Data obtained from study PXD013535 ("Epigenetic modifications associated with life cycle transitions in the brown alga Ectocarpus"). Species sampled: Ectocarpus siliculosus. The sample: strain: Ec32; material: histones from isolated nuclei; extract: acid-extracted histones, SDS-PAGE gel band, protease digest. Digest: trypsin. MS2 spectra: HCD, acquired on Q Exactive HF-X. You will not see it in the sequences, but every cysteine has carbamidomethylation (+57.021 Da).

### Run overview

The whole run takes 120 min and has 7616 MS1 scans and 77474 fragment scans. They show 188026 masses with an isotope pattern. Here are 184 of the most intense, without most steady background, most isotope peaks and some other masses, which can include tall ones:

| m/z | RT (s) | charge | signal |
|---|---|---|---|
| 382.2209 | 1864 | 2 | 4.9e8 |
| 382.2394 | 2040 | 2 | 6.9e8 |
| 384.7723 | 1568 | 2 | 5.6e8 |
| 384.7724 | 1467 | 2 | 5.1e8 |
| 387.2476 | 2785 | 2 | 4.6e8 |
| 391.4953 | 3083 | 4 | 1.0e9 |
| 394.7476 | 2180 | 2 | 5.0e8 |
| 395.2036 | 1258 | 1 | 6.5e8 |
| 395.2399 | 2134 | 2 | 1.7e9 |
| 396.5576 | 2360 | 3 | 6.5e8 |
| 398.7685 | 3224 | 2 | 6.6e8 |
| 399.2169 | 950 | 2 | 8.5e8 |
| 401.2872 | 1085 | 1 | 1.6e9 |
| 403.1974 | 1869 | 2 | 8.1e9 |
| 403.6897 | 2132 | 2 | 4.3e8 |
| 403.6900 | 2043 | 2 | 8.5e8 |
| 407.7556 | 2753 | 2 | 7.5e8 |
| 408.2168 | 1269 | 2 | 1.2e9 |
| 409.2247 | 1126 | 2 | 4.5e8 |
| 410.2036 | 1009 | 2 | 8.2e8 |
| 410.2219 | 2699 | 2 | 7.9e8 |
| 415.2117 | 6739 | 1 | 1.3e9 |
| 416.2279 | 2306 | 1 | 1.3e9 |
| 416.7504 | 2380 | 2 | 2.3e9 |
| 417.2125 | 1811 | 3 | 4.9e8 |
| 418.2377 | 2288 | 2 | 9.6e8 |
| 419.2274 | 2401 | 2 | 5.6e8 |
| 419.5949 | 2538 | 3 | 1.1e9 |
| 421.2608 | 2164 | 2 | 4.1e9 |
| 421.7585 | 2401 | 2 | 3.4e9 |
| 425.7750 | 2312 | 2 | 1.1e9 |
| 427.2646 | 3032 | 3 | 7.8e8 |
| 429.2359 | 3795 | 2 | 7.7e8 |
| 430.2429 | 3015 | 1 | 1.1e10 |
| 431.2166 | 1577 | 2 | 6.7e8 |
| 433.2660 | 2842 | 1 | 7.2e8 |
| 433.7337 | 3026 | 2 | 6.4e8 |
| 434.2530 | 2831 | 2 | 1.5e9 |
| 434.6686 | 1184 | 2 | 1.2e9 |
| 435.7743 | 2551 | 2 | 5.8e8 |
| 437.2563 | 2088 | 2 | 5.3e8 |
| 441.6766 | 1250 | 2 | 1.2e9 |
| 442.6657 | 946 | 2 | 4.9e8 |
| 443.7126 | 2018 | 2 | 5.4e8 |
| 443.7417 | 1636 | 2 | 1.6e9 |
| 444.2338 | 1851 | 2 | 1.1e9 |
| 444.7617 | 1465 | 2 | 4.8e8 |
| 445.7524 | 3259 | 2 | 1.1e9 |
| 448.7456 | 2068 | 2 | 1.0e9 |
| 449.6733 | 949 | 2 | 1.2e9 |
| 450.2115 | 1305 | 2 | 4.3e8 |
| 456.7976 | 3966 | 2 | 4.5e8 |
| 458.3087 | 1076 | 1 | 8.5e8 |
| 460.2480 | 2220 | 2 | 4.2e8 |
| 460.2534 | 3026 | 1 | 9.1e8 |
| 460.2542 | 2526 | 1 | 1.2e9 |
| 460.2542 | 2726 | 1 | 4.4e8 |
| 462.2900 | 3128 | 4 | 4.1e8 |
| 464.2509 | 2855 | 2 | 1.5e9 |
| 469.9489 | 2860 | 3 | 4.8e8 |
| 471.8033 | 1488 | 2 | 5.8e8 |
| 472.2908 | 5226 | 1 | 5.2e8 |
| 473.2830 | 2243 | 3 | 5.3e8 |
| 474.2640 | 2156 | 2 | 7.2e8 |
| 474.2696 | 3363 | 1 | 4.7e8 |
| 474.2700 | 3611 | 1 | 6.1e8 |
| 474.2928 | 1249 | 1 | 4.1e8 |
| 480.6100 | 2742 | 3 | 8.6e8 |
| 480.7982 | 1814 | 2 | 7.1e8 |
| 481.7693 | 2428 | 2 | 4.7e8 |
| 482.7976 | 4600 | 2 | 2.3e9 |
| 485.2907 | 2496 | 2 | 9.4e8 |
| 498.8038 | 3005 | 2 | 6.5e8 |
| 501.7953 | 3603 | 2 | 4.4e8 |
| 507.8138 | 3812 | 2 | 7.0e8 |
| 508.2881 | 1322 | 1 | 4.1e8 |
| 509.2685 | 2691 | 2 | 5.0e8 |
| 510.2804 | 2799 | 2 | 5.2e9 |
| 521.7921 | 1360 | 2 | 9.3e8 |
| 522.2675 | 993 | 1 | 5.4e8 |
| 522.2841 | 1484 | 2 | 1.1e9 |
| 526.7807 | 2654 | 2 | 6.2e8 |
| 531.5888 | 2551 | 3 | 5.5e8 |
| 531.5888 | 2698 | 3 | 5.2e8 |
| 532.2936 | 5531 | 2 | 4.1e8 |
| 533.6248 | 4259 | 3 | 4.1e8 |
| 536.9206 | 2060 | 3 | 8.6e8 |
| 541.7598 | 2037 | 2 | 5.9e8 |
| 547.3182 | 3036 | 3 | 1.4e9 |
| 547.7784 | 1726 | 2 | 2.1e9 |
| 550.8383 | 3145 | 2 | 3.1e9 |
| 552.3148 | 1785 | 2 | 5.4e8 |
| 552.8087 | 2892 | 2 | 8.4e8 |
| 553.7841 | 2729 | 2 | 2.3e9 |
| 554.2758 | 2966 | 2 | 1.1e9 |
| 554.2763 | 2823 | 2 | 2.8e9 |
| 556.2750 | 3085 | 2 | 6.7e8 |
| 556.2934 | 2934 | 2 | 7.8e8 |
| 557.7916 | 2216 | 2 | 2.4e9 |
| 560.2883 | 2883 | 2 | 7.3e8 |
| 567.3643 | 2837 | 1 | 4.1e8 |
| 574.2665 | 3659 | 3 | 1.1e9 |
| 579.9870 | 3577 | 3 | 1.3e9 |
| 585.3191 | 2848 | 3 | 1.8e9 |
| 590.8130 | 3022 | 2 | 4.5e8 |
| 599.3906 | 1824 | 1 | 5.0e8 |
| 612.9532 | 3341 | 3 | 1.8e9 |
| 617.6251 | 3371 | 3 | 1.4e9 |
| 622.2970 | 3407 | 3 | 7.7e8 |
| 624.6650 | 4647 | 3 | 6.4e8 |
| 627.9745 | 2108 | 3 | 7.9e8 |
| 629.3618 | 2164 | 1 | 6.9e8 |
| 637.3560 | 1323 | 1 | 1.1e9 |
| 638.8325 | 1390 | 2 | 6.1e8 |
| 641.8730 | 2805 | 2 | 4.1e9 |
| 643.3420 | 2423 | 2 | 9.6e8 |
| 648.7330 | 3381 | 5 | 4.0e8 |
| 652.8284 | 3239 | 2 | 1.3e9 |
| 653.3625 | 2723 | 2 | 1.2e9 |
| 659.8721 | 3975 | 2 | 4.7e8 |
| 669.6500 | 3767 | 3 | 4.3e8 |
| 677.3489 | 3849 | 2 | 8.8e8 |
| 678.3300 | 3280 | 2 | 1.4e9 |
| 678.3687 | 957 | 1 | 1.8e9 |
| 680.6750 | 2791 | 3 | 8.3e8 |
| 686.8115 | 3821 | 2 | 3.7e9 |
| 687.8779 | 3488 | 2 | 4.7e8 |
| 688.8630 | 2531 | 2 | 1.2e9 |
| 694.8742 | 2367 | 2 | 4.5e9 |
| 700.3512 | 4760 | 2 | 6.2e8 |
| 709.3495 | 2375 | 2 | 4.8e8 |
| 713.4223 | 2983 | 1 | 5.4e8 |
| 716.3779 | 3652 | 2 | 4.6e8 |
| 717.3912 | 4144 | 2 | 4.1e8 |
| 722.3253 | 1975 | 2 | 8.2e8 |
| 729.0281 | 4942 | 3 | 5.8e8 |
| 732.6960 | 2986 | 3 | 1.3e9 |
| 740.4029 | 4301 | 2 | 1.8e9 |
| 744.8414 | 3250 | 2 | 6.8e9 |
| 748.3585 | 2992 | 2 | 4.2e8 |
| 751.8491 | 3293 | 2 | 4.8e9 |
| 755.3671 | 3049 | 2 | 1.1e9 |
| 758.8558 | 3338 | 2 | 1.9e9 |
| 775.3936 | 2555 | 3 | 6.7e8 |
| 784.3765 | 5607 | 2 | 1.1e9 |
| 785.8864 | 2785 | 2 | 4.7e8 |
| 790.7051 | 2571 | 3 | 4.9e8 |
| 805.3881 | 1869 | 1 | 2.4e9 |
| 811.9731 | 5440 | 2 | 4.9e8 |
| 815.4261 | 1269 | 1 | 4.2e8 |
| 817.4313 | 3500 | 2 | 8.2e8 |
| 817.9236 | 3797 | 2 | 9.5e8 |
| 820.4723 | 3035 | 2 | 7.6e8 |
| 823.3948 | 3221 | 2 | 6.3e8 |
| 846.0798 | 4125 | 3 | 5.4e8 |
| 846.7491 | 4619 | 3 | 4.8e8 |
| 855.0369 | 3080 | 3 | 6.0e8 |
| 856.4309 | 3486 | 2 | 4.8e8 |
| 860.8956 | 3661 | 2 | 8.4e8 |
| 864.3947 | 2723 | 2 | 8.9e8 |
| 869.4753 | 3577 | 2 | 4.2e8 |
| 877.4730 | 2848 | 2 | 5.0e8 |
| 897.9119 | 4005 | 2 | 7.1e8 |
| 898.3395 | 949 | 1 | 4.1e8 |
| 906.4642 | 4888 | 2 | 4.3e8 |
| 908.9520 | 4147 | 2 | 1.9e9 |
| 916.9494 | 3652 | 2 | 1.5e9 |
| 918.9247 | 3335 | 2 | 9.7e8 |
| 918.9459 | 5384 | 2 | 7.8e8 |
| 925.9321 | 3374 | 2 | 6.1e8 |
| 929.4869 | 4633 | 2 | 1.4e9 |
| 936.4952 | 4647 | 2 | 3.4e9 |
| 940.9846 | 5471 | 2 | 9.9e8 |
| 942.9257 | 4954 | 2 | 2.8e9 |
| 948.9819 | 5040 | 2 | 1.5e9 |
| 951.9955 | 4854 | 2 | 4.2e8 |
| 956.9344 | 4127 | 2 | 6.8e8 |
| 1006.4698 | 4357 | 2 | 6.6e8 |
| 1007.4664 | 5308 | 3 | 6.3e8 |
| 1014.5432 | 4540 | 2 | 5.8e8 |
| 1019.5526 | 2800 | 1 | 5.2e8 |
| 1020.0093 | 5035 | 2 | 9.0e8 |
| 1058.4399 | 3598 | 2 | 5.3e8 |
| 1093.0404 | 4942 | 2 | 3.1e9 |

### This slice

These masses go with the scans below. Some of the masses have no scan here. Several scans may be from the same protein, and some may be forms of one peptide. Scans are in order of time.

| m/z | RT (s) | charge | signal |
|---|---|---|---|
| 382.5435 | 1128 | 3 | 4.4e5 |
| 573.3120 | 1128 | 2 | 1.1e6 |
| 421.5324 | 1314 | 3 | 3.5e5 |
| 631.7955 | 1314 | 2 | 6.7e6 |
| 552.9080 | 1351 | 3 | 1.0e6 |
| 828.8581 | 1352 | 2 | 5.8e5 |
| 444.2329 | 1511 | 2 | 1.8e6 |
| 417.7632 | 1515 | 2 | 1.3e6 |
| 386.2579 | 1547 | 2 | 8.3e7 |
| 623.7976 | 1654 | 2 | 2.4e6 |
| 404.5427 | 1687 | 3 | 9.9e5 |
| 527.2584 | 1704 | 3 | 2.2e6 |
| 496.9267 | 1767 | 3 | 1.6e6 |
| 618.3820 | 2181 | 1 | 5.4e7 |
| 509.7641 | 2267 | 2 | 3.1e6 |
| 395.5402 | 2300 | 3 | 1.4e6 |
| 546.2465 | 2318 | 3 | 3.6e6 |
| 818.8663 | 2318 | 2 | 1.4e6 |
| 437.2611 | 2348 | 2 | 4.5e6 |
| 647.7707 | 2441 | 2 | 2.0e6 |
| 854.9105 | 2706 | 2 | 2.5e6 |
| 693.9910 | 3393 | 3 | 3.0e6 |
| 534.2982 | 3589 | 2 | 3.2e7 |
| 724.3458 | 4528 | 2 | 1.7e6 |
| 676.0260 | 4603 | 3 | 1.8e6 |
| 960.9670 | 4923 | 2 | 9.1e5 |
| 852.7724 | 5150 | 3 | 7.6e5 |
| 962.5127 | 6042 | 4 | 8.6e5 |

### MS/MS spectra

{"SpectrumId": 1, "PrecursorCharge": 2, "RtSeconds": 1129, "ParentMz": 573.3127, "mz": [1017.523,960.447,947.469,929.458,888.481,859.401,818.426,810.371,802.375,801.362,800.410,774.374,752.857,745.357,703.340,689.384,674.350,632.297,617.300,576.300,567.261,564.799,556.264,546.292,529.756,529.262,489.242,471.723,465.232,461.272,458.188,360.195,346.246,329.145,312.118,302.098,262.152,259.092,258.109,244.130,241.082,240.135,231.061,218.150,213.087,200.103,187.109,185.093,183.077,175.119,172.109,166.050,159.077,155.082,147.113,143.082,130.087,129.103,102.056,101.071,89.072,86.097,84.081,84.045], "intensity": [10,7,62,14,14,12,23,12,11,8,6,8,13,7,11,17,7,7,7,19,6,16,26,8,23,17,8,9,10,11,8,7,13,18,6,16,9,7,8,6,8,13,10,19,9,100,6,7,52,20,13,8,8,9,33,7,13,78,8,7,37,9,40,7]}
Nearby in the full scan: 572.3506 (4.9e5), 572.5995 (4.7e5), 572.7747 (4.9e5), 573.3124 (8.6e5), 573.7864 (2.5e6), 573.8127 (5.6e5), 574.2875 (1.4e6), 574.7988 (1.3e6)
Matched peaks: y1 +K = 147.113, y2 +A = 218.150, y5 +AEQ = 546.292, y6 +Q = 674.350, y8 +TI = 888.481, y9 +E = 1017.523, b7 = 800.410, y1-H2O = 129.103, y1-NH3 = 130.087, y5-NH3 = 529.262, b2-H2O = 240.135, precursor-NH3²⁺ = 564.799, immonium E-H2O = 84.045, immonium K-NH3 = 84.081, immonium L/I = 86.097, immonium Q = 101.071, immonium E = 102.056
Matches:
  KETIQAEQAK (prob. 0.99)
Protein: Helicase ATP-binding domain-containing protein (Esi_0381_0009, D7FZQ4)

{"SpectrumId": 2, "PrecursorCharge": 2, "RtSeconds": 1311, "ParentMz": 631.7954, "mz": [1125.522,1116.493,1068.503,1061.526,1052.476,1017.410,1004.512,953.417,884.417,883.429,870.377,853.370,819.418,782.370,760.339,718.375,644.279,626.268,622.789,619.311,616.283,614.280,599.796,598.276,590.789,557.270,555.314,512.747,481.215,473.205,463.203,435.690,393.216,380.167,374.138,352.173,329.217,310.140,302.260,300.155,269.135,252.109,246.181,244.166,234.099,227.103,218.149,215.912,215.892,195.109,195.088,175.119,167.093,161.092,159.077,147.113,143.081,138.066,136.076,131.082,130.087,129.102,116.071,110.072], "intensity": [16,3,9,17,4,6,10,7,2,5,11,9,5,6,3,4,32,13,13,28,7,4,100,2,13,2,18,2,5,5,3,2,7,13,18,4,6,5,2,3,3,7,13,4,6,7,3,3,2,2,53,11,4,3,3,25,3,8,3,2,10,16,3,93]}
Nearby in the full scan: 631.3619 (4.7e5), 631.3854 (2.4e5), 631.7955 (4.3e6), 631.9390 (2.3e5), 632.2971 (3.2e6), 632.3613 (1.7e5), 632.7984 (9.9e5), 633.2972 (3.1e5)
Matched peaks: y1 +K = 147.113, y2 +V = 246.181, y3 +M[Oxidation] = 393.216, y5 +PE = 619.311, y6 +Y = 782.370, y7 +T = 883.429, y9 +GQ = 1068.503, y10 +G = 1125.522, b2 +HG = 195.088, b3 +G = 252.109, b4 +Q = 380.167, b5 +T = 481.215, b6 +Y = 644.279, b8 +PE = 870.377, b8²⁺ = 435.690, b9 +M[Oxidation] = 1017.410, y1-H2O = 129.102, y1-NH3 = 130.087, y3-CH4SO = 329.217, y5-CH4SO = 555.314, y6-CH4SO = 718.375, y10-CH4SO = 1061.526, b3-H2O = 234.099, b5-H2O = 463.203, b6-H2O = 626.268, b9-CH4SO = 953.417, b10-CH4SO = 1052.476, a2 = 167.093, a4 = 352.173, a6 = 616.283, precursor-CH4SO²⁺ = 599.796, precursor-H2O²⁺ = 622.789, int(PE) = 227.103, int(PEM[Oxidation]) = 374.138, int(PEM[Oxidation]V) = 473.205, immonium H = 110.072, immonium Y = 136.076
Matches:
  HGGQTYPEM[Oxidation]VK (prob. 0.99)
Protein: Ammonium transporter (Esi_0464_0009, D7G243)

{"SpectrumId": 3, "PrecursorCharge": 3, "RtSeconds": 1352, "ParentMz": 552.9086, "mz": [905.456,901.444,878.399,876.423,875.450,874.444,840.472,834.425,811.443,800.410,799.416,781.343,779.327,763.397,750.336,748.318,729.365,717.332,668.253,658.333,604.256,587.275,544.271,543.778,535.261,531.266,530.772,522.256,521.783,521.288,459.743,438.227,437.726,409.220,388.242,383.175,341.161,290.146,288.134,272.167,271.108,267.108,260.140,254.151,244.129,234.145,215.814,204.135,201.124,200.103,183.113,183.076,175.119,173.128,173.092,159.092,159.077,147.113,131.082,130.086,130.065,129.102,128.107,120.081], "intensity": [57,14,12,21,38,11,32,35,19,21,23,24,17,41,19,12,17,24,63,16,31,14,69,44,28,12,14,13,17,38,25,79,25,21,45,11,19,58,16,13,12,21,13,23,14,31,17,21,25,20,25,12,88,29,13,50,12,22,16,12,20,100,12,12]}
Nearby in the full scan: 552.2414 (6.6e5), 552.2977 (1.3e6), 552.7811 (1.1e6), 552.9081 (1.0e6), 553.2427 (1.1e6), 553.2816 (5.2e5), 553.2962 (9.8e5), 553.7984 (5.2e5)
Matched peaks: y1 +K = 147.113, y2 +S = 234.145, y6 = 668.253, y7 +I = 781.343, y13²⁺ = 779.327, b6 = 748.318, y1-H2O = 129.102, y1-NH3 = 130.086, y6-CH4SO = 604.256
Matches:
  VDKEM[Oxidation]EQIGM[Oxidation]DDSK (prob. 0.90)
Protein: Ammonium transporter (Esi_0464_0009, D7G243)

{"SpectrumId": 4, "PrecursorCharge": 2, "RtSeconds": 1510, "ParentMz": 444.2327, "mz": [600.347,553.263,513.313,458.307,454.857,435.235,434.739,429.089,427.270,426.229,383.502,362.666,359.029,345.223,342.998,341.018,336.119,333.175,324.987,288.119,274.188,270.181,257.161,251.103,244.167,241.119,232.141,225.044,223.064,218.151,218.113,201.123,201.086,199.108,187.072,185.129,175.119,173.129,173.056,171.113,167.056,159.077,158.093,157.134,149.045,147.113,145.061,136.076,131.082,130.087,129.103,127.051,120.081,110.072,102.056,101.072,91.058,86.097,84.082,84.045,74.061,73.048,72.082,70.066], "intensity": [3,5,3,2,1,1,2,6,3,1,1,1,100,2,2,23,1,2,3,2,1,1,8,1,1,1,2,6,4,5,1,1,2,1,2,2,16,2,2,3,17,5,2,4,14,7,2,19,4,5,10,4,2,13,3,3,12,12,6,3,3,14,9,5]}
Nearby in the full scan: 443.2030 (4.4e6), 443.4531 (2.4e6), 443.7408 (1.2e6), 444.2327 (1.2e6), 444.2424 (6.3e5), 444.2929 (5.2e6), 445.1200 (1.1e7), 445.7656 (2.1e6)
Matched peaks: y1 +R = 175.119, y4 +PLQ = 513.313, y4²⁺ = 257.161, y5 +S = 600.347, b2 +TG = 159.077, b3 +E = 288.119, y1-NH3 = 158.093, a1 = 74.061, a2 = 131.082, immonium P = 70.066, immonium E-H2O = 84.045, immonium L/I = 86.097, immonium Q = 101.072, immonium E = 102.056
Matches:
  TGESPLQR (prob. 0.95)
Protein: Uncharacterized protein (Esi_0356_0012, D7FZ68)

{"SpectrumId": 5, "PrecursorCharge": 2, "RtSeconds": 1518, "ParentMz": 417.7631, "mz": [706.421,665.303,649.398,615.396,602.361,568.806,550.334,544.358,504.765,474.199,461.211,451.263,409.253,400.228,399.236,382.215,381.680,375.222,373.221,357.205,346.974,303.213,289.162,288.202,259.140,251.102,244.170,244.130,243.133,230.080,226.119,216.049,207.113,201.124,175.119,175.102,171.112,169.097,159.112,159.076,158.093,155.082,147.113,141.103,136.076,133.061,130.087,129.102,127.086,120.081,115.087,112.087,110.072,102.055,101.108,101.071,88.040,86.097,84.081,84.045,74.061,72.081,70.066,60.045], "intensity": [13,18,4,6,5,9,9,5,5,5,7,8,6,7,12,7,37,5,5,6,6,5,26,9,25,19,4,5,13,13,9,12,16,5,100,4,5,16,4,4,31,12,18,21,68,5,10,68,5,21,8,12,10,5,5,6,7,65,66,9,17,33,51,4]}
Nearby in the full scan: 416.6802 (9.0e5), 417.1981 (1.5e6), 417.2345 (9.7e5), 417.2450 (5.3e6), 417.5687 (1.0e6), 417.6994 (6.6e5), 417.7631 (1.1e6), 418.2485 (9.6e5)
Matched peaks: y1 +R = 175.119, y2 +I = 288.202, y3 +Y = 451.263, y4 +V = 550.334, y5 +V = 649.398, y6 +G = 706.421, y1-NH3 = 158.093, b2-NH3 = 169.097, a1 = 101.108, precursor-NH3²⁺ = 409.253, immonium V = 72.081, immonium K-NH3 = 84.081, immonium L/I = 86.097, immonium R-NH3 = 112.087, immonium Y = 136.076
Matches:
  KGVVYIR (prob. 0.99)
Protein: Ribosomal protein (Esi_0074_0010, D8LSI6)

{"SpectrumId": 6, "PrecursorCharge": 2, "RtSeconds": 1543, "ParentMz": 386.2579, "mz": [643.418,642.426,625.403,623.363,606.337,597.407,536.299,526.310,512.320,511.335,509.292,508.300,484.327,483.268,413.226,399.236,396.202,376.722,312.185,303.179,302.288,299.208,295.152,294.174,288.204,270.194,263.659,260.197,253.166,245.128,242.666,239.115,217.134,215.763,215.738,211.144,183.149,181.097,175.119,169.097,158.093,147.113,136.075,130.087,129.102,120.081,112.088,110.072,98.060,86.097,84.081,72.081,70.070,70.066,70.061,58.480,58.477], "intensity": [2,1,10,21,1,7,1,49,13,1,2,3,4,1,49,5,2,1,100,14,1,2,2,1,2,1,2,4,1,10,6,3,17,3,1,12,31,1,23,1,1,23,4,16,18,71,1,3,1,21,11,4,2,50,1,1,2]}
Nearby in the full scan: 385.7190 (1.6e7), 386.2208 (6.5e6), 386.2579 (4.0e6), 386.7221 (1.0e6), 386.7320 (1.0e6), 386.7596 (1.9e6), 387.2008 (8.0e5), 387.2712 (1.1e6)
Matched peaks: y1 +K = 147.113, y2 +I = 260.197, y6 = 643.418, b3 +KAV = 299.208, b5 +NV = 512.320, b6 +I = 625.403, y1-H2O = 129.102, y1-NH3 = 130.087, a5 = 484.327, a6 = 597.407, immonium V = 72.081, immonium K-NH3 = 84.081, immonium L/I = 86.097
Matches:
  KAVNVIK (prob. 0.30)
  something unlisted (prob. 0.70)

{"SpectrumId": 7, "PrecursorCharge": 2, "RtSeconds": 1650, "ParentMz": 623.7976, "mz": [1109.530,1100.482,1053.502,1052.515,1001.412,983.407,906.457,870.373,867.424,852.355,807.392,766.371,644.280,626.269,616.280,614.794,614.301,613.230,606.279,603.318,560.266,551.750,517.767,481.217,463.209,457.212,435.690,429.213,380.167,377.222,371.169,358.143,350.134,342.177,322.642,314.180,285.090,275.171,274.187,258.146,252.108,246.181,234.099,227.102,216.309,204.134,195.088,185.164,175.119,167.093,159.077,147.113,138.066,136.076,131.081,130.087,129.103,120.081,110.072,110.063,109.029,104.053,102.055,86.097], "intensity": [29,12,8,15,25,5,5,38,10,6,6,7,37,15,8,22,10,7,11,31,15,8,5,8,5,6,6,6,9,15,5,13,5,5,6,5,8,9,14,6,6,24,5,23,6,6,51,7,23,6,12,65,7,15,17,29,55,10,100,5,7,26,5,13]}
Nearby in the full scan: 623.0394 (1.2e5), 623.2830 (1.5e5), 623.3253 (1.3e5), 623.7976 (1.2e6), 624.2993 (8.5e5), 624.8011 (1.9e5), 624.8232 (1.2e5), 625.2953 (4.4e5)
Relative to scan 2, this peptide measures about 16.00 Da lighter. The peaks in common include that scan's b3, b4, b5, b6, b8, b8²⁺, y1 and y2. Moved by the same mass: that scan's b9 to 1001.412, y3 to 377.222, y5 to 603.318, y6 to 766.371, y7 to 867.424.
Matched peaks: y1 +K = 147.113, y2 +V = 246.181, y3 +M = 377.222, y5 +PE = 603.318, y6 +Y = 766.371, y7 +T = 867.424, y9 +GQ = 1052.515, y10 +G = 1109.530, b2 +HG = 195.088, b3 +G = 252.108, b4 +Q = 380.167, b5 +T = 481.217, b6 +Y = 644.280, b6²⁺ = 322.642, b7²⁺ +P = 371.169, b8 +E = 870.373, b8²⁺ = 435.690, b9 +M = 1001.412, b10 +V = 1100.482, y1-H2O = 129.103, y1-NH3 = 130.087, b3-H2O = 234.099, b5-H2O = 463.209, b6-H2O = 626.269, b8-H2O = 852.355, b9-H2O = 983.407, a2 = 167.093, a6 = 616.280, precursor-H2O²⁺ = 614.794, int(PE) = 227.102, int(PEM) = 358.143, int(PEMV) = 457.212, immonium E = 102.055, immonium M = 104.053, immonium H = 110.072, immonium Y = 136.076
Matches:
  HGGQTYPEMVK (prob. 0.99)
Protein: Ammonium transporter (Esi_0464_0009, D7G243)

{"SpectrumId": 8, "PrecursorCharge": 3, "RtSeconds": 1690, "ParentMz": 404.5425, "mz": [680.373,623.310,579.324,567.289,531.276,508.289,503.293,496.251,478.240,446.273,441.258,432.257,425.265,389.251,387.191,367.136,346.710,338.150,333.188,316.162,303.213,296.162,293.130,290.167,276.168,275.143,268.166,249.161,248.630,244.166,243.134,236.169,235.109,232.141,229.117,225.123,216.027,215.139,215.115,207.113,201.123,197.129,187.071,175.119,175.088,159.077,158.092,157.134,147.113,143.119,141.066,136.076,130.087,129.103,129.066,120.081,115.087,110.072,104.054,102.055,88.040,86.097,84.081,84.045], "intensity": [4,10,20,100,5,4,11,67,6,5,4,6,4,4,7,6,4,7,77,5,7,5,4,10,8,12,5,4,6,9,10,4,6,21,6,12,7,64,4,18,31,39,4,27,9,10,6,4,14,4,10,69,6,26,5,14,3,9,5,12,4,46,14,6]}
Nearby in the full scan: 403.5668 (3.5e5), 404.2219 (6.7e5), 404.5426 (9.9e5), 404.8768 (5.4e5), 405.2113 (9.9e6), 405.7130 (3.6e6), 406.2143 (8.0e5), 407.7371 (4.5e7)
Matched peaks: y1 +R = 175.119, y2 +T = 276.168, y3 +I = 389.251, y4 +G = 446.273, y5 +G = 503.293, b3 +DNH = 367.136, y1-NH3 = 158.092, a1 = 88.040, immonium L/I = 86.097, immonium H = 110.072
Matches:
  DNHIASAGGITR (prob. 0.75)
  something unlisted (prob. 0.25)
Protein: Nicotinate-nucleotide pyrophosphorylase [carboxylating] (Esi_0021_0093, D7FR60), if the peptide is right

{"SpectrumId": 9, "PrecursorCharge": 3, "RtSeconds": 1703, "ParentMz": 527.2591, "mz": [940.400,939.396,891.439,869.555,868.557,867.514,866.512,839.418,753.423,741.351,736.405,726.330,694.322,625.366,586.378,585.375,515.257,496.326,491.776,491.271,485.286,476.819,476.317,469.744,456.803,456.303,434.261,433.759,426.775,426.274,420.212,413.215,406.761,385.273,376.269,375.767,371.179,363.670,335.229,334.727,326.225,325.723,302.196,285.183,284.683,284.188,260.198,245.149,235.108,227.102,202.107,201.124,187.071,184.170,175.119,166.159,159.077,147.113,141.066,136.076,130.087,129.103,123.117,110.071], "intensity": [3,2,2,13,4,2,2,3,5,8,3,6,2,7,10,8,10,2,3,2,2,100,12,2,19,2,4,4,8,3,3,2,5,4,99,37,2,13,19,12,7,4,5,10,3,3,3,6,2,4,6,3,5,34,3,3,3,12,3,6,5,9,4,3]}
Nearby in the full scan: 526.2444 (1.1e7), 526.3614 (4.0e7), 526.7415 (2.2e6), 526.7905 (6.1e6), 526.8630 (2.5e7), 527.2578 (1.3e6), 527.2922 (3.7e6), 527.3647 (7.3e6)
Matched peaks: y1 +R = 175.119, y5 = 515.257, y7 +PE = 741.351, y7²⁺ = 371.179, b6 = 726.330, b6²⁺ = 363.670, b7 +L = 839.418, b7²⁺ = 420.212, b13-H2O²⁺ = 694.322, immonium H = 110.071, immonium Y = 136.076
Matches:
  YRPGHDLPEPEGGR (prob. 0.90)
Protein: Arf-GAP domain-containing protein (Esi_0112_0079, D8LD15)
Likely interfering peptide: ADLQEHVIK (2+, m/z 526.79): y1 = 147.113, b2 = 187.071, y2 = 260.198, y4 = 496.326, y5 = 625.366, y6 = 753.423, y7 = 866.512

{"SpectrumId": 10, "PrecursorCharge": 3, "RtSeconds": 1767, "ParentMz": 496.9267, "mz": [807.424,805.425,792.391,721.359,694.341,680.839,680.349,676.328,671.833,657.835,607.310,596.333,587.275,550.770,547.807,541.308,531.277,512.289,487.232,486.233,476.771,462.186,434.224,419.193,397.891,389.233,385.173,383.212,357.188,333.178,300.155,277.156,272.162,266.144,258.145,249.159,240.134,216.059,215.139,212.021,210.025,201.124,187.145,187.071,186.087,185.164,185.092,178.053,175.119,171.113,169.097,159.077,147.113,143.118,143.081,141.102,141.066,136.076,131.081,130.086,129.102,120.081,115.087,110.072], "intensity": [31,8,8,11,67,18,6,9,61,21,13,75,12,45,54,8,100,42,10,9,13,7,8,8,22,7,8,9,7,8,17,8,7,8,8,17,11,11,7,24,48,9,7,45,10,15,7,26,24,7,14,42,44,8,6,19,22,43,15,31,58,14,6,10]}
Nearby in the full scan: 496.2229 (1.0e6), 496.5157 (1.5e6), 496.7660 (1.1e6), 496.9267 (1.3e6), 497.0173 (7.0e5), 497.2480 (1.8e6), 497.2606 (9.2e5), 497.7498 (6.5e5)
Matched peaks: y1 +K = 147.113, b3 +RAE = 357.188, b4 +E = 486.233, b5 +T = 587.275, b9²⁺ = 550.770, b10²⁺ +L = 607.310, b11²⁺ +E = 671.833, y1-H2O = 129.102, y1-NH3 = 130.086, y2-H2O = 258.145, y11-H2O²⁺ = 657.835
Matches:
  RAEETIERDLEK (prob. 0.98)
Protein: Helicase ATP-binding domain-containing protein (Esi_0381_0009, D7FZQ4)

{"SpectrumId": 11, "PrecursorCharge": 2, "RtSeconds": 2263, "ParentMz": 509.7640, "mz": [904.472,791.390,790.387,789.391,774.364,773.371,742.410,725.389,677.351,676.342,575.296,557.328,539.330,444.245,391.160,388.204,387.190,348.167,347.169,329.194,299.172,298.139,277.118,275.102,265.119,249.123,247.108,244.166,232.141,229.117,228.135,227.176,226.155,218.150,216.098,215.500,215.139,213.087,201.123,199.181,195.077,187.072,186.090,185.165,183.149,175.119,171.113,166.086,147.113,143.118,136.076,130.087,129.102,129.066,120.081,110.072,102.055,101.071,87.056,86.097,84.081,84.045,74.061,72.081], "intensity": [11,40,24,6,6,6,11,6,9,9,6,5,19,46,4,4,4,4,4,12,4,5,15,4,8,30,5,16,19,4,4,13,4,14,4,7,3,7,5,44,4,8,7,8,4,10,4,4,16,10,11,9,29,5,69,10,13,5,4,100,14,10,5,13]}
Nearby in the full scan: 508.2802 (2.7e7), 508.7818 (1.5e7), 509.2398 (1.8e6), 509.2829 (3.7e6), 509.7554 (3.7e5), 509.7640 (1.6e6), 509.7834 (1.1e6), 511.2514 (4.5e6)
Matched peaks: y1 +K = 147.113, y2 +A = 218.150, y4 +PE = 444.245, y5 +I = 557.328, y7 +NA = 742.410, b2 +FE = 277.118, b3 +N = 391.160, y1-H2O = 129.102, y1-NH3 = 130.087, y2-NH3 = 201.123, y7-NH3 = 725.389, a2 = 249.123, int(PEA) = 298.139, int(NAI) = 299.172, immonium E-H2O = 84.045, immonium K-NH3 = 84.081, immonium L/I = 86.097, immonium N = 87.056, immonium E = 102.055, immonium F = 120.081
Matches:
  FENAIPEAK (prob. 0.99)
Protein: glutamate synthase (ferredoxin) (GOGAT, D8LCE1)

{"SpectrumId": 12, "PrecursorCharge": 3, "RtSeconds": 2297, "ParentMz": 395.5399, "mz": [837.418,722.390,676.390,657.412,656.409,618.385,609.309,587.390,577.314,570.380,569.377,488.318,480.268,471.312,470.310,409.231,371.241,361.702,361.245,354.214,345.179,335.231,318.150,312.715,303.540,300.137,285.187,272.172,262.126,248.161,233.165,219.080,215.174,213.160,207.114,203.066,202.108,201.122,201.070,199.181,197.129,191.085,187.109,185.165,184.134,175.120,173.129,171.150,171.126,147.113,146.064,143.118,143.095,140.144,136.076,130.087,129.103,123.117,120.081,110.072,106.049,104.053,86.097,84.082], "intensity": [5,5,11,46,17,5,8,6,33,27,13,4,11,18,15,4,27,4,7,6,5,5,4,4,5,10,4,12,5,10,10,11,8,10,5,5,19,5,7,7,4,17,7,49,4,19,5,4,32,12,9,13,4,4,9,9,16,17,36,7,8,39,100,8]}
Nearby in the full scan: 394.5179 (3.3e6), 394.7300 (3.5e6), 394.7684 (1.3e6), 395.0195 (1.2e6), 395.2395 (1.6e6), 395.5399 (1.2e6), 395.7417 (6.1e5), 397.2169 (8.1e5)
Matched peaks: y1 +R = 175.120, y2 +P = 272.172, y3 +H = 409.231, y4 +A = 480.268, y5 +E = 609.309, y6 +L = 722.390, y6²⁺ = 361.702, y7 +D = 837.418, a2 = 233.165, immonium L/I = 86.097, immonium H = 110.072, immonium F = 120.081
Matches:
  IFSDLEAHPR (prob. 0.99)
Protein: Rab2B, RAB family GTPase (Rab2B, D8LIT3)

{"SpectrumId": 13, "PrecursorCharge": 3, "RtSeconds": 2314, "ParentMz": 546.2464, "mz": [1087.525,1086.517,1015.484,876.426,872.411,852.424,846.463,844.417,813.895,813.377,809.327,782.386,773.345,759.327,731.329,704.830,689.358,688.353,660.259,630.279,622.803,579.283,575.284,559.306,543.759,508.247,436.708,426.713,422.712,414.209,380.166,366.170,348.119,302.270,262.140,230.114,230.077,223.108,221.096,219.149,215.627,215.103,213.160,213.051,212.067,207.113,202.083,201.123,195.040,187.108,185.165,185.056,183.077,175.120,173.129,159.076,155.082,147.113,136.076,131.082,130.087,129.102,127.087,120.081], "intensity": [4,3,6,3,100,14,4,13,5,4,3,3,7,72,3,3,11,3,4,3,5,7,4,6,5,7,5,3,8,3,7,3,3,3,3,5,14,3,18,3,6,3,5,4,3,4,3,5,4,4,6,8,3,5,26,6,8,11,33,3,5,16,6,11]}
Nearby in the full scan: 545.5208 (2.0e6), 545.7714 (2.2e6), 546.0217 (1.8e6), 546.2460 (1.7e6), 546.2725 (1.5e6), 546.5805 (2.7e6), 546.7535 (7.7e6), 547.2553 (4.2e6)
Matched peaks: y1 +K = 147.113, y2 +D = 262.140, y6 = 689.358, y7 +Y = 852.424, y7²⁺ = 426.713, y8 +Y = 1015.484, y8²⁺ = 508.247, y9 +A = 1086.517, y9²⁺ = 543.759, y10²⁺ +A = 579.283, y11²⁺ +S = 622.803, b2 +DN = 230.077, y1-H2O = 129.102, y1-NH3 = 130.087, b2-H2O = 212.067, b2-NH3 = 213.051, a2 = 202.083, int(SAA) = 230.114, immonium Y = 136.076, y9 isotope = 1087.525
Matches:
  DNYSAAYYGDRVDK (prob. 0.99)
Protein: Ammonium transporter (Esi_0464_0009, D7G243)

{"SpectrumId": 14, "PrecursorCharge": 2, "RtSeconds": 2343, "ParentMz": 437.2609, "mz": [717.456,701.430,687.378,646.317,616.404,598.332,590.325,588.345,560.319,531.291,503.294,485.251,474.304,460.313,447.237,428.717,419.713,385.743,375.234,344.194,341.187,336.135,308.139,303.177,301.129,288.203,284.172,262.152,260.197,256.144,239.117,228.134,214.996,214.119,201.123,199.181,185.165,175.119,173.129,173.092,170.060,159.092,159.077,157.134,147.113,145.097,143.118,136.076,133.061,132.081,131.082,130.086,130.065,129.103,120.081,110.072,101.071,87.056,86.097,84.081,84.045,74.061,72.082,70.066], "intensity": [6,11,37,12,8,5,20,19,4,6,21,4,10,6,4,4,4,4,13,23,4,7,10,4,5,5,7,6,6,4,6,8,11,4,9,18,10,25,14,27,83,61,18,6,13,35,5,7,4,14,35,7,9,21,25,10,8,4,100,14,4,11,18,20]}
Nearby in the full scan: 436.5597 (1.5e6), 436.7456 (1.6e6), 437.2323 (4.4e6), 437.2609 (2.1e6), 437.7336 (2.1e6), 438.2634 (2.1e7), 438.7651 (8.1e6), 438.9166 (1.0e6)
Matched peaks: y1 +R = 175.119, y2 +S = 262.152, y3 +I = 375.234, y4 +V = 474.304, y5 +N = 588.345, y6 +L = 701.430, b2 +TA = 173.092, a1 = 74.061, a2 = 145.097, immonium V = 72.082, immonium L/I = 86.097, immonium N = 87.056
Matches:
  TALNVISR (prob. 0.95)
Protein: Nicotinate-nucleotide pyrophosphorylase [carboxylating] (Esi_0021_0093, D7FR60)

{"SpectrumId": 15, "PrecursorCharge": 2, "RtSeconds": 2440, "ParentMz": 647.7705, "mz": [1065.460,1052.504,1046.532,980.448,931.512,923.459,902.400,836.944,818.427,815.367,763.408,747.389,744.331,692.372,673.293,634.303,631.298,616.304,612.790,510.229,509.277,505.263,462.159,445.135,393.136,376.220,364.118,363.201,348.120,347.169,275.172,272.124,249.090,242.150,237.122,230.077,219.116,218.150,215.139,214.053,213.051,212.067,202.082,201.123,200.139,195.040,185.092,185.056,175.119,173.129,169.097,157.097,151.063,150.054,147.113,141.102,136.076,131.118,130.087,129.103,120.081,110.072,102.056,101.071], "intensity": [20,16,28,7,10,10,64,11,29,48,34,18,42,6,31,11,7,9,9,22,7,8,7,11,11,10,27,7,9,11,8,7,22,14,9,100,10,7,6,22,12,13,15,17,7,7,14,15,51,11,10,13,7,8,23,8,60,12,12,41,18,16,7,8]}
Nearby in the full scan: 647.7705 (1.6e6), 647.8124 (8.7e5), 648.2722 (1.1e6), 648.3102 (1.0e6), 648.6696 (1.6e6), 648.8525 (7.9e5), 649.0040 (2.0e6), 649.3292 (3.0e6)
Compared with scan 13, this peptide measures about 342.19 Da lighter. Shared peaks include that scan's b2. Moved by the same mass: that scan's y6 to 347.169 (y3 here), y7 to 510.229 (y4 here), y8 to 673.293 (y5 here), y9 to 744.331 (y6 here).
Matched peaks: y1 +R = 175.119, y3 +GD = 347.169, y4 +Y = 510.229, y5 +Y = 673.293, y6 +A = 744.331, y7 +A = 815.367, y8 +S = 902.400, y9 +Y = 1065.460, b2 +DN = 230.077, b3 +Y = 393.136, b2-H2O = 212.067, b2-NH3 = 213.051, b4-H2O = 462.159, a2 = 202.082, immonium Y = 136.076
Matches:
  DNYSAAYYGDR (prob. 0.99)
Protein: Ammonium transporter (Esi_0464_0009, D7G243)

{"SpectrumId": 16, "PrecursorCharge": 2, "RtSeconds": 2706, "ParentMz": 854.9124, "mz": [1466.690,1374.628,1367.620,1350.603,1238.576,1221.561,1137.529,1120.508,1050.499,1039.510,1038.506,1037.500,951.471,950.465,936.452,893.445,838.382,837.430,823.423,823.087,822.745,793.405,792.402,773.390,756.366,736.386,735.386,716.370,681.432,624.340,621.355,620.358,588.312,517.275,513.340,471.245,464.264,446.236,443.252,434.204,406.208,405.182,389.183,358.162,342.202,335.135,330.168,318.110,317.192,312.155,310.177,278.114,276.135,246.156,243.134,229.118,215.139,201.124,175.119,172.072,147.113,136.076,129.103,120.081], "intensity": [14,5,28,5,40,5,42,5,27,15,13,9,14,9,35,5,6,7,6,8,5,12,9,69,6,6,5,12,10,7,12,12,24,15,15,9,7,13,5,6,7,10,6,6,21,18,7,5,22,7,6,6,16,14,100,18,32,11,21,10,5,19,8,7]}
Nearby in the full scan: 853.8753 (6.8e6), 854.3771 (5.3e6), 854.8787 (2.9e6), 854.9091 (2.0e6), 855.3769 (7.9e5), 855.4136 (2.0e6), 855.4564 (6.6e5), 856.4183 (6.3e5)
Matched peaks: y1 +R = 175.119, y2 +A = 246.156, y3 +A = 317.192, y4 +E = 446.236, y5 +A = 517.275, y6 +A = 588.312, y7 +Q = 716.370, y8 +G = 773.390, y9 +Y = 936.452, y10 +N = 1050.499, y11 +S = 1137.529, y12 +T = 1238.576, y13 +E = 1367.620, y14 +V = 1466.690, b2 +IE = 243.134, b3 +V = 342.202, b4 +E = 471.245, y8-NH3 = 756.366, y11-NH3 = 1120.508, y12-NH3 = 1221.561, y13-NH3 = 1350.603, b13-H2O = 1374.628, a2 = 215.139, a4 = 443.252, int(EV-CO) = 201.124, int(EV) = 229.118, int(NY) = 278.114, int(VET-H2O) = 312.155, int(VET) = 330.168, int(NYG) = 335.135, int(EVE) = 358.162, immonium Y = 136.076
Matches:
  IEVETSNYGQAAEAAR (prob. 0.99)
Protein: Nicotinate-nucleotide pyrophosphorylase [carboxylating] (Esi_0021_0093, D7FR60)

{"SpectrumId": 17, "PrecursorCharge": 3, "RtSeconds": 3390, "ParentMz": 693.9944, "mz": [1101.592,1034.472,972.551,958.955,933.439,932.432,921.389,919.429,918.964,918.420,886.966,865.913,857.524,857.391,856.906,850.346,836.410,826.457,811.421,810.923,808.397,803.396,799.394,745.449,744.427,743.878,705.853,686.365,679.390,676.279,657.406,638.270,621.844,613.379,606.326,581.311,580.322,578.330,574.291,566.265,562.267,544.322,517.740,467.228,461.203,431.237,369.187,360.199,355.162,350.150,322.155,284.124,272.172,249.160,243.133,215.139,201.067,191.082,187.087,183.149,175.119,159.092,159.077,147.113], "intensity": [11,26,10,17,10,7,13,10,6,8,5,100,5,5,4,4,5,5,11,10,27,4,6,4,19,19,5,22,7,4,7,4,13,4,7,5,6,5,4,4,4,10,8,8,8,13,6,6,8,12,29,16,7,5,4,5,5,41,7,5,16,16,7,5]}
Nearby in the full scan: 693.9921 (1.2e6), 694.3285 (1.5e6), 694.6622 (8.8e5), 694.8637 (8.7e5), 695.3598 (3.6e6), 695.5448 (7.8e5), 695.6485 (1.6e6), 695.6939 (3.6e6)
Matched peaks: y1 +R = 175.119, y10²⁺ = 578.330, y11²⁺ +S = 621.844, y12²⁺ +E = 686.365, y13²⁺ +D = 743.878, y14²⁺ +E = 808.397, y15²⁺ +D = 865.913, y16²⁺ +W = 958.955, b2 +YW = 350.150, y14-H2O²⁺ = 799.394, y15-H2O²⁺ = 856.906, a2 = 322.155, int(LE-CO) = 215.139, int(LE) = 243.133, immonium W = 159.092
Matches:
  YWDEDESGSLERPEIVR (prob. 0.99)
Protein: Uncharacterized protein (Esi_0342_0011, D7FYD7)

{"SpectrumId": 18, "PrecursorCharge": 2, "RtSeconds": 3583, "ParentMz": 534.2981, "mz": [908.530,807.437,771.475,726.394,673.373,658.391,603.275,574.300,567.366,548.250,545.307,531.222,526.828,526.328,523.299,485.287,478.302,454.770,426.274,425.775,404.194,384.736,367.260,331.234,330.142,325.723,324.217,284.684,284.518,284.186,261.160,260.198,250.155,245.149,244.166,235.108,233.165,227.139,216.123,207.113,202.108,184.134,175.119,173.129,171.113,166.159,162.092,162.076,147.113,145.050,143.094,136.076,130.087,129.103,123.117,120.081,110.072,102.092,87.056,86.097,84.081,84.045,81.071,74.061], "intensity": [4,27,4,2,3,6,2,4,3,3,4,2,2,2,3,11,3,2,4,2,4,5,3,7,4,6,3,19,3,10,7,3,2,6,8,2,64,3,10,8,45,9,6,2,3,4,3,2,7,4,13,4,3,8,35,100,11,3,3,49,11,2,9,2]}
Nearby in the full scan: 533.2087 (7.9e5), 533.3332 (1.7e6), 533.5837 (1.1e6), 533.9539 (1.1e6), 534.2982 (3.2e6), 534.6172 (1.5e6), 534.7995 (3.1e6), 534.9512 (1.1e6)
Matched peaks: y1 +K = 147.113, y2 +L = 260.198, y3 +A = 331.234, y4 +F = 478.302, y8 = 807.437, b2 +FI = 261.160, y1-H2O = 129.103, y1-NH3 = 130.087, a2 = 233.165, int(IG) = 171.113, int(GSNA) = 330.142, int(NAFA) = 404.194, immonium K-NH3 = 84.081, immonium L/I = 86.097, immonium N = 87.056, immonium F = 120.081
Matches:
  FIGSNAFALK (prob. 0.99)
Protein: Ammonium transporter (Esi_0464_0009, D7G243)

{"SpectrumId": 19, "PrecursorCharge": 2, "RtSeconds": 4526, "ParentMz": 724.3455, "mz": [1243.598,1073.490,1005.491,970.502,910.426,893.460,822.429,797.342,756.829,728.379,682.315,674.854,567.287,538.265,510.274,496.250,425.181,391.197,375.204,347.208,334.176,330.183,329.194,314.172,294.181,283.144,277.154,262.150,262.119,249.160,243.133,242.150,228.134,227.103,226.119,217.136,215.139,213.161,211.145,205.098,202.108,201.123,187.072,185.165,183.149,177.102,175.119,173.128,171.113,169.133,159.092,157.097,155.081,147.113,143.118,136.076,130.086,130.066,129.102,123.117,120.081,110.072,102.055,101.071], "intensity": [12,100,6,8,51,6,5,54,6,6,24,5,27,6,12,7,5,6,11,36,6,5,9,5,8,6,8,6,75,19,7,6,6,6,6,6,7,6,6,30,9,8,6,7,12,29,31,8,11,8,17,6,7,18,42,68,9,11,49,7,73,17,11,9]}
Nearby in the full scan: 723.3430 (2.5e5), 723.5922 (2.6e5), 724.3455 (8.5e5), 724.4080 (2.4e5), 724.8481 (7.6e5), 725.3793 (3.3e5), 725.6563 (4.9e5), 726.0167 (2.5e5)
Matched peaks: y1 +R = 175.119, y2 +S = 262.150, y4 +SF = 496.250, y5 +A = 567.287, y6 +D = 682.315, y7 +D = 797.342, y8 +I = 910.426, y9 +Y = 1073.490, y11 +GI = 1243.598, b2 +GF = 205.098, b3 +G = 262.119, b4 +I = 375.204, b5 +Y = 538.265, a2 = 177.102, a4 = 347.208, a5 = 510.274, int(GI-CO) = 143.118, int(GI) = 171.113, int(DA) = 187.072, int(IY-CO) = 249.160, int(IY) = 277.154, int(GIY) = 334.176, immonium F = 120.081, immonium Y = 136.076
Matches:
  GFGIYIDDASFSR (prob. 0.99)
Protein: Helicase ATP-binding domain-containing protein (Esi_0381_0009, D7FZQ4)

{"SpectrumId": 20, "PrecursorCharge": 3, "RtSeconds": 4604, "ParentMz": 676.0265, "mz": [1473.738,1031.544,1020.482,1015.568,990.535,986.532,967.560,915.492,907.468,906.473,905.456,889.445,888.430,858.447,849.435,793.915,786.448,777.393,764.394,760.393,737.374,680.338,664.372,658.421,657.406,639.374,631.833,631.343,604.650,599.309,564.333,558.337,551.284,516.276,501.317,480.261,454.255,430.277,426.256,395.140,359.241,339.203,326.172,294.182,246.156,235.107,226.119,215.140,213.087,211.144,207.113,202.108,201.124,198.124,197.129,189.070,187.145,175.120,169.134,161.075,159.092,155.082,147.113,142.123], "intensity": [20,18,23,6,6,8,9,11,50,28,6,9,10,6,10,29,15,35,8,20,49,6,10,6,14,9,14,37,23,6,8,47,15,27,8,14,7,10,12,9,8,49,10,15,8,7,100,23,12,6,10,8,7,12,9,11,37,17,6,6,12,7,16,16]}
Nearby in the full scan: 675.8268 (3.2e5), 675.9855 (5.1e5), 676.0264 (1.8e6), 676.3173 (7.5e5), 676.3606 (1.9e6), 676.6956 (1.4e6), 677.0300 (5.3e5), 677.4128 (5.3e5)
Matched peaks: y1 +K = 147.113, y2 +F = 294.182, y3 +W = 480.261, y5 +AE = 680.338, y6 +P = 777.393, y7 +Q = 905.456, y8 +D = 1020.482, y12 = 1473.738, y12²⁺ = 737.374, y13²⁺ +L = 793.915, y15²⁺ +PQ = 906.473, y15³⁺ = 604.650, b2 +IT = 215.140, y7-NH3 = 888.430, y14-NH3²⁺ = 849.435, b2-H2O = 197.129, a2 = 187.145, int(LPD) = 326.172, int(PQL) = 339.203, int(PQLPD) = 551.284, int(PQLPDL) = 664.372, immonium W = 159.092
Matches:
  ITPQLPDLKDQPAEWFK (prob. 0.99)
Protein: Uncharacterized protein (Esi_0342_0011, D7FYD7)
Likely interfering peptide: VPVLETPQGSIFESNAIAR (3+, m/z 676.70): y1 = 175.120, y2 = 246.156, y3 = 359.241, y4 = 430.277, b6 = 639.374, y7 = 760.393, y8 = 907.468

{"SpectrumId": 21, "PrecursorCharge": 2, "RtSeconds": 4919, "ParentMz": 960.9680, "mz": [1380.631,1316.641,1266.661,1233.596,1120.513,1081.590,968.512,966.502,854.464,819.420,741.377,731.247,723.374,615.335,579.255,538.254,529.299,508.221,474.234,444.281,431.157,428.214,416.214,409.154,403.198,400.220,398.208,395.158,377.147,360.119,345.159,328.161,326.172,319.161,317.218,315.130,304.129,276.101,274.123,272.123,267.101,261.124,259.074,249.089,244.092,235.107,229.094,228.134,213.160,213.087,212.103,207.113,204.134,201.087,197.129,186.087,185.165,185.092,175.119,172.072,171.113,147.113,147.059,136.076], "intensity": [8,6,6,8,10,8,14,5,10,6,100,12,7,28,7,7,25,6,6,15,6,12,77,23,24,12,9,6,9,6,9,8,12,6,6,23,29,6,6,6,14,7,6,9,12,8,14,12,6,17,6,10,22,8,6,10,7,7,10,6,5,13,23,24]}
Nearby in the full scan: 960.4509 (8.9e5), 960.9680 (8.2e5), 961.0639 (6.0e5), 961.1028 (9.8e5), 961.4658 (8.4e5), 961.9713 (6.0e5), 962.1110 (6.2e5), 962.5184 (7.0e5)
Matched peaks: y1 +K = 147.113, y5 = 615.335, y9 = 1120.513, y10 +L = 1233.596, y11 +M[Oxidation] = 1380.631, b4 = 315.130, b5 +I = 428.214, y11-CH4SO = 1316.641, a5 = 400.220
Matches:
  AGADIIM[Oxidation]LDNFEPEELK (prob. 0.90)
Protein: Nicotinate-nucleotide pyrophosphorylase [carboxylating] (Esi_0021_0093, D7FR60)

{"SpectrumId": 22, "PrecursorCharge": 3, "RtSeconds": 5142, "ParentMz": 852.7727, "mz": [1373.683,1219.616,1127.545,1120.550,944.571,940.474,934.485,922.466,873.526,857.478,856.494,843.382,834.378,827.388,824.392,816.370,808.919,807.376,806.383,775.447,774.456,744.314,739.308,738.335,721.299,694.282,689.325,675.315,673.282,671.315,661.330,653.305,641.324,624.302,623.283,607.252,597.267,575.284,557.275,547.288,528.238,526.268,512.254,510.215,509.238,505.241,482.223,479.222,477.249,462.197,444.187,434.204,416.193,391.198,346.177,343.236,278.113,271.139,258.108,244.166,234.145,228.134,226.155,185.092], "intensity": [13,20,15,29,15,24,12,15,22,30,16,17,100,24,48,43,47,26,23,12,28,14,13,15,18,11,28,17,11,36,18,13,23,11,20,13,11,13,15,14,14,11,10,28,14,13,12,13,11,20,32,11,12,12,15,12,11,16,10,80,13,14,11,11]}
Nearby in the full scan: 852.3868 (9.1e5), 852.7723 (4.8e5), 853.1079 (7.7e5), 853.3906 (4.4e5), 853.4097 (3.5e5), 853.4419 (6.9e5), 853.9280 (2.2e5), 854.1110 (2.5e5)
Matched peaks: y2 +PK = 244.166, y3 +V = 343.236, y7 = 774.456, y8 +V = 873.526, y9 +A = 944.571, y15²⁺ = 808.919, b3 +AAQ = 271.139, b6 +EAG = 528.238, b7 +I = 641.324, b9 +GE = 827.388, b10 +L = 940.474, y2-H2O = 226.155, y8-NH3 = 856.494, y11-NH3 = 1219.616, b7-NH3 = 624.302, b10-H2O = 922.466, int(GIG) = 228.134, int(EAG) = 258.108, int(YAVG) = 391.198, int(PPEGE) = 510.215, int(PPEGEY) = 673.282
Matches:
  AAQEAGIGELPPEGEYAVGNIFVPK (prob. 0.90)
Protein: glutamate synthase (ferredoxin) (GOGAT, D8LCE1)

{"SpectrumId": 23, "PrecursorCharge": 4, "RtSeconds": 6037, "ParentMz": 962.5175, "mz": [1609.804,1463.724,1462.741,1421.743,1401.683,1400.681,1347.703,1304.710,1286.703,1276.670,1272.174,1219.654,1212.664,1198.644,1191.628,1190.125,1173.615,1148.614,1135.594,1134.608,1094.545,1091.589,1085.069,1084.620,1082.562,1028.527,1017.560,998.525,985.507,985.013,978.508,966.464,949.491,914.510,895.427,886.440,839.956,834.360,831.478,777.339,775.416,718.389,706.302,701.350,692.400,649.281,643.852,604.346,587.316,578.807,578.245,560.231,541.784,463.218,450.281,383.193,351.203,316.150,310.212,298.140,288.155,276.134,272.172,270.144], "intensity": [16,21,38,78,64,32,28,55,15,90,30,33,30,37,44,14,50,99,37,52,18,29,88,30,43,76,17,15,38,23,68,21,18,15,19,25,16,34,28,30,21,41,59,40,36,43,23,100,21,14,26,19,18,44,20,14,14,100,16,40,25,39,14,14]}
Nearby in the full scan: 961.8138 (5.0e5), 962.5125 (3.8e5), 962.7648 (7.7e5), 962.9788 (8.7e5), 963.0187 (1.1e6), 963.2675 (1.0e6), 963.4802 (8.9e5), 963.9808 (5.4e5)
Matched peaks: y3 +KFR = 450.281, y7 = 886.440, y8 +V = 985.507, y9 +P = 1082.562, y9²⁺ = 541.784, y12 +PIE = 1421.743, y13²⁺ +K = 775.416, y16²⁺ +NSF = 949.491, y17²⁺ +A = 985.013, y18²⁺ +S = 1028.527, y19²⁺ +I = 1085.069, y20²⁺ +V = 1134.608, y21²⁺ +Q = 1198.644, y22²⁺ +F = 1272.174, b3 +LPV = 310.212, b7 = 692.400, b10 +PLD = 1017.560, b12 +SS = 1191.628, b13 +I = 1304.710, y14-H2O²⁺ = 839.956, y21-NH3²⁺ = 1190.125, b12-H2O = 1173.615, b13-H2O = 1286.703, int(SSI-H2O) = 270.144, int(SSI) = 288.155, int(LDS-H2O) = 298.140, int(LDS) = 316.150, int(PVGE) = 383.193
Matches:
  LPVPVGEPLDSSIFQVISANSFKPIEPVSSFDKFR (prob. 0.98)
Protein: Helicase ATP-binding domain-containing protein (Esi_0381_0009, D7FZQ4)

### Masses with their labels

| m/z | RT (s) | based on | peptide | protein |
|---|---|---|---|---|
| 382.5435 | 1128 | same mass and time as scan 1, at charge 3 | KETIQAEQAK | Helicase ATP-binding domain-containing protein (D7FZQ4) |
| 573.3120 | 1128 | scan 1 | KETIQAEQAK | Helicase ATP-binding domain-containing protein (D7FZQ4) |
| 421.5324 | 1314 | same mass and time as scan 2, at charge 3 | HGGQTYPEM[Oxidation]VK | Ammonium transporter (D7G243) |
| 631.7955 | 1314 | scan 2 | HGGQTYPEM[Oxidation]VK | Ammonium transporter (D7G243) |
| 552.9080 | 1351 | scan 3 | VDKEM[Oxidation]EQIGM[Oxidation]DDSK | Ammonium transporter (D7G243) |
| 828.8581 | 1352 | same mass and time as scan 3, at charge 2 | VDKEM[Oxidation]EQIGM[Oxidation]DDSK | Ammonium transporter (D7G243) |
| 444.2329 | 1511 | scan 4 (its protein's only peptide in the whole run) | TGESPLQR | Uncharacterized protein (D7FZ68) (rests on one peptide) |
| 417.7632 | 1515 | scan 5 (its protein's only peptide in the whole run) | KGVVYIR | Ribosomal protein (D8LSI6) (rests on one peptide) |
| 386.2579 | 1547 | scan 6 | KAVNVIK (only a guess) | - |
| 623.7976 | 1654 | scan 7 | HGGQTYPEMVK | Ammonium transporter (D7G243) |
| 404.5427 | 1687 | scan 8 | DNHIASAGGITR (uncertain) | Nicotinate-nucleotide pyrophosphorylase [carboxylating] (D7FR60), if the peptide is right |
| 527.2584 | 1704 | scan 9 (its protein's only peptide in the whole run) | YRPGHDLPEPEGGR | Arf-GAP domain-containing protein (D8LD15) (rests on one peptide) |
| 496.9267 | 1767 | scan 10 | RAEETIERDLEK | Helicase ATP-binding domain-containing protein (D7FZQ4) |
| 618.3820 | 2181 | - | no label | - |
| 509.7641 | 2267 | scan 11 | FENAIPEAK | GOGAT |
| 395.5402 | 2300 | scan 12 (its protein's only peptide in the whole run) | IFSDLEAHPR | Rab2B (rests on one peptide) |
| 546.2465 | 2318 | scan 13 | DNYSAAYYGDRVDK | Ammonium transporter (D7G243) |
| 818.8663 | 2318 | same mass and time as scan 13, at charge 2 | DNYSAAYYGDRVDK | Ammonium transporter (D7G243) |
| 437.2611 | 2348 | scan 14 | TALNVISR | Nicotinate-nucleotide pyrophosphorylase [carboxylating] (D7FR60) |
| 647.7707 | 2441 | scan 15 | DNYSAAYYGDR | Ammonium transporter (D7G243) |
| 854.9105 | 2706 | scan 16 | IEVETSNYGQAAEAAR | Nicotinate-nucleotide pyrophosphorylase [carboxylating] (D7FR60) |
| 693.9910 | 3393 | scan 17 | YWDEDESGSLERPEIVR | Uncharacterized protein (D7FYD7) |
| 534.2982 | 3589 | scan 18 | FIGSNAFALK | Ammonium transporter (D7G243) |
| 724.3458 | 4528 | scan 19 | GFGIYIDDASFSR | Helicase ATP-binding domain-containing protein (D7FZQ4) |
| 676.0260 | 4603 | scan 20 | ITPQLPDLKDQPAEWFK | Uncharacterized protein (D7FYD7) |
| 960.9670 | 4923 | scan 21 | AGADIIM[Oxidation]LDNFEPEELK | Nicotinate-nucleotide pyrophosphorylase [carboxylating] (D7FR60) |
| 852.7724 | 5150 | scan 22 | AAQEAGIGELPPEGEYAVGNIFVPK | GOGAT |
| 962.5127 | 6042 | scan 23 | LPVPVGEPLDSSIFQVISANSFKPIEPVSSFDKFR | Helicase ATP-binding domain-containing protein (D7FZQ4) |

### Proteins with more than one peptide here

- Scans 1, 10, 19 and 23: 4 peptides of Helicase ATP-binding domain-containing protein (Esi_0381_0009, D7FZQ4). These scans cover residues 124-133, 135-146, 780-792 and 1066-1100 of its 1231 residues.
- Scans 2, 3, 7, 13, 15 and 18: 5 peptides of Ammonium transporter (Esi_0464_0009, D7G243). These scans cover residues 99-108, 379-392 and 438-462 of its 467 residues.
- Scans 11 and 22: 2 peptides of glutamate synthase (ferredoxin) (GOGAT, D8LCE1). These scans cover residues 141-174 of its 309 residues.
- Scans 14, 16 and 21: 3 peptides of Nicotinate-nucleotide pyrophosphorylase [carboxylating] (Esi_0021_0093, D7FR60). These scans cover residues 107-114 and 202-234 of its 292 residues. Scan 8 may belong here too.
- Scans 17 and 20: 2 peptides of Uncharacterized protein (Esi_0342_0011, D7FYD7). These scans cover residues 5-38 of its 100 residues.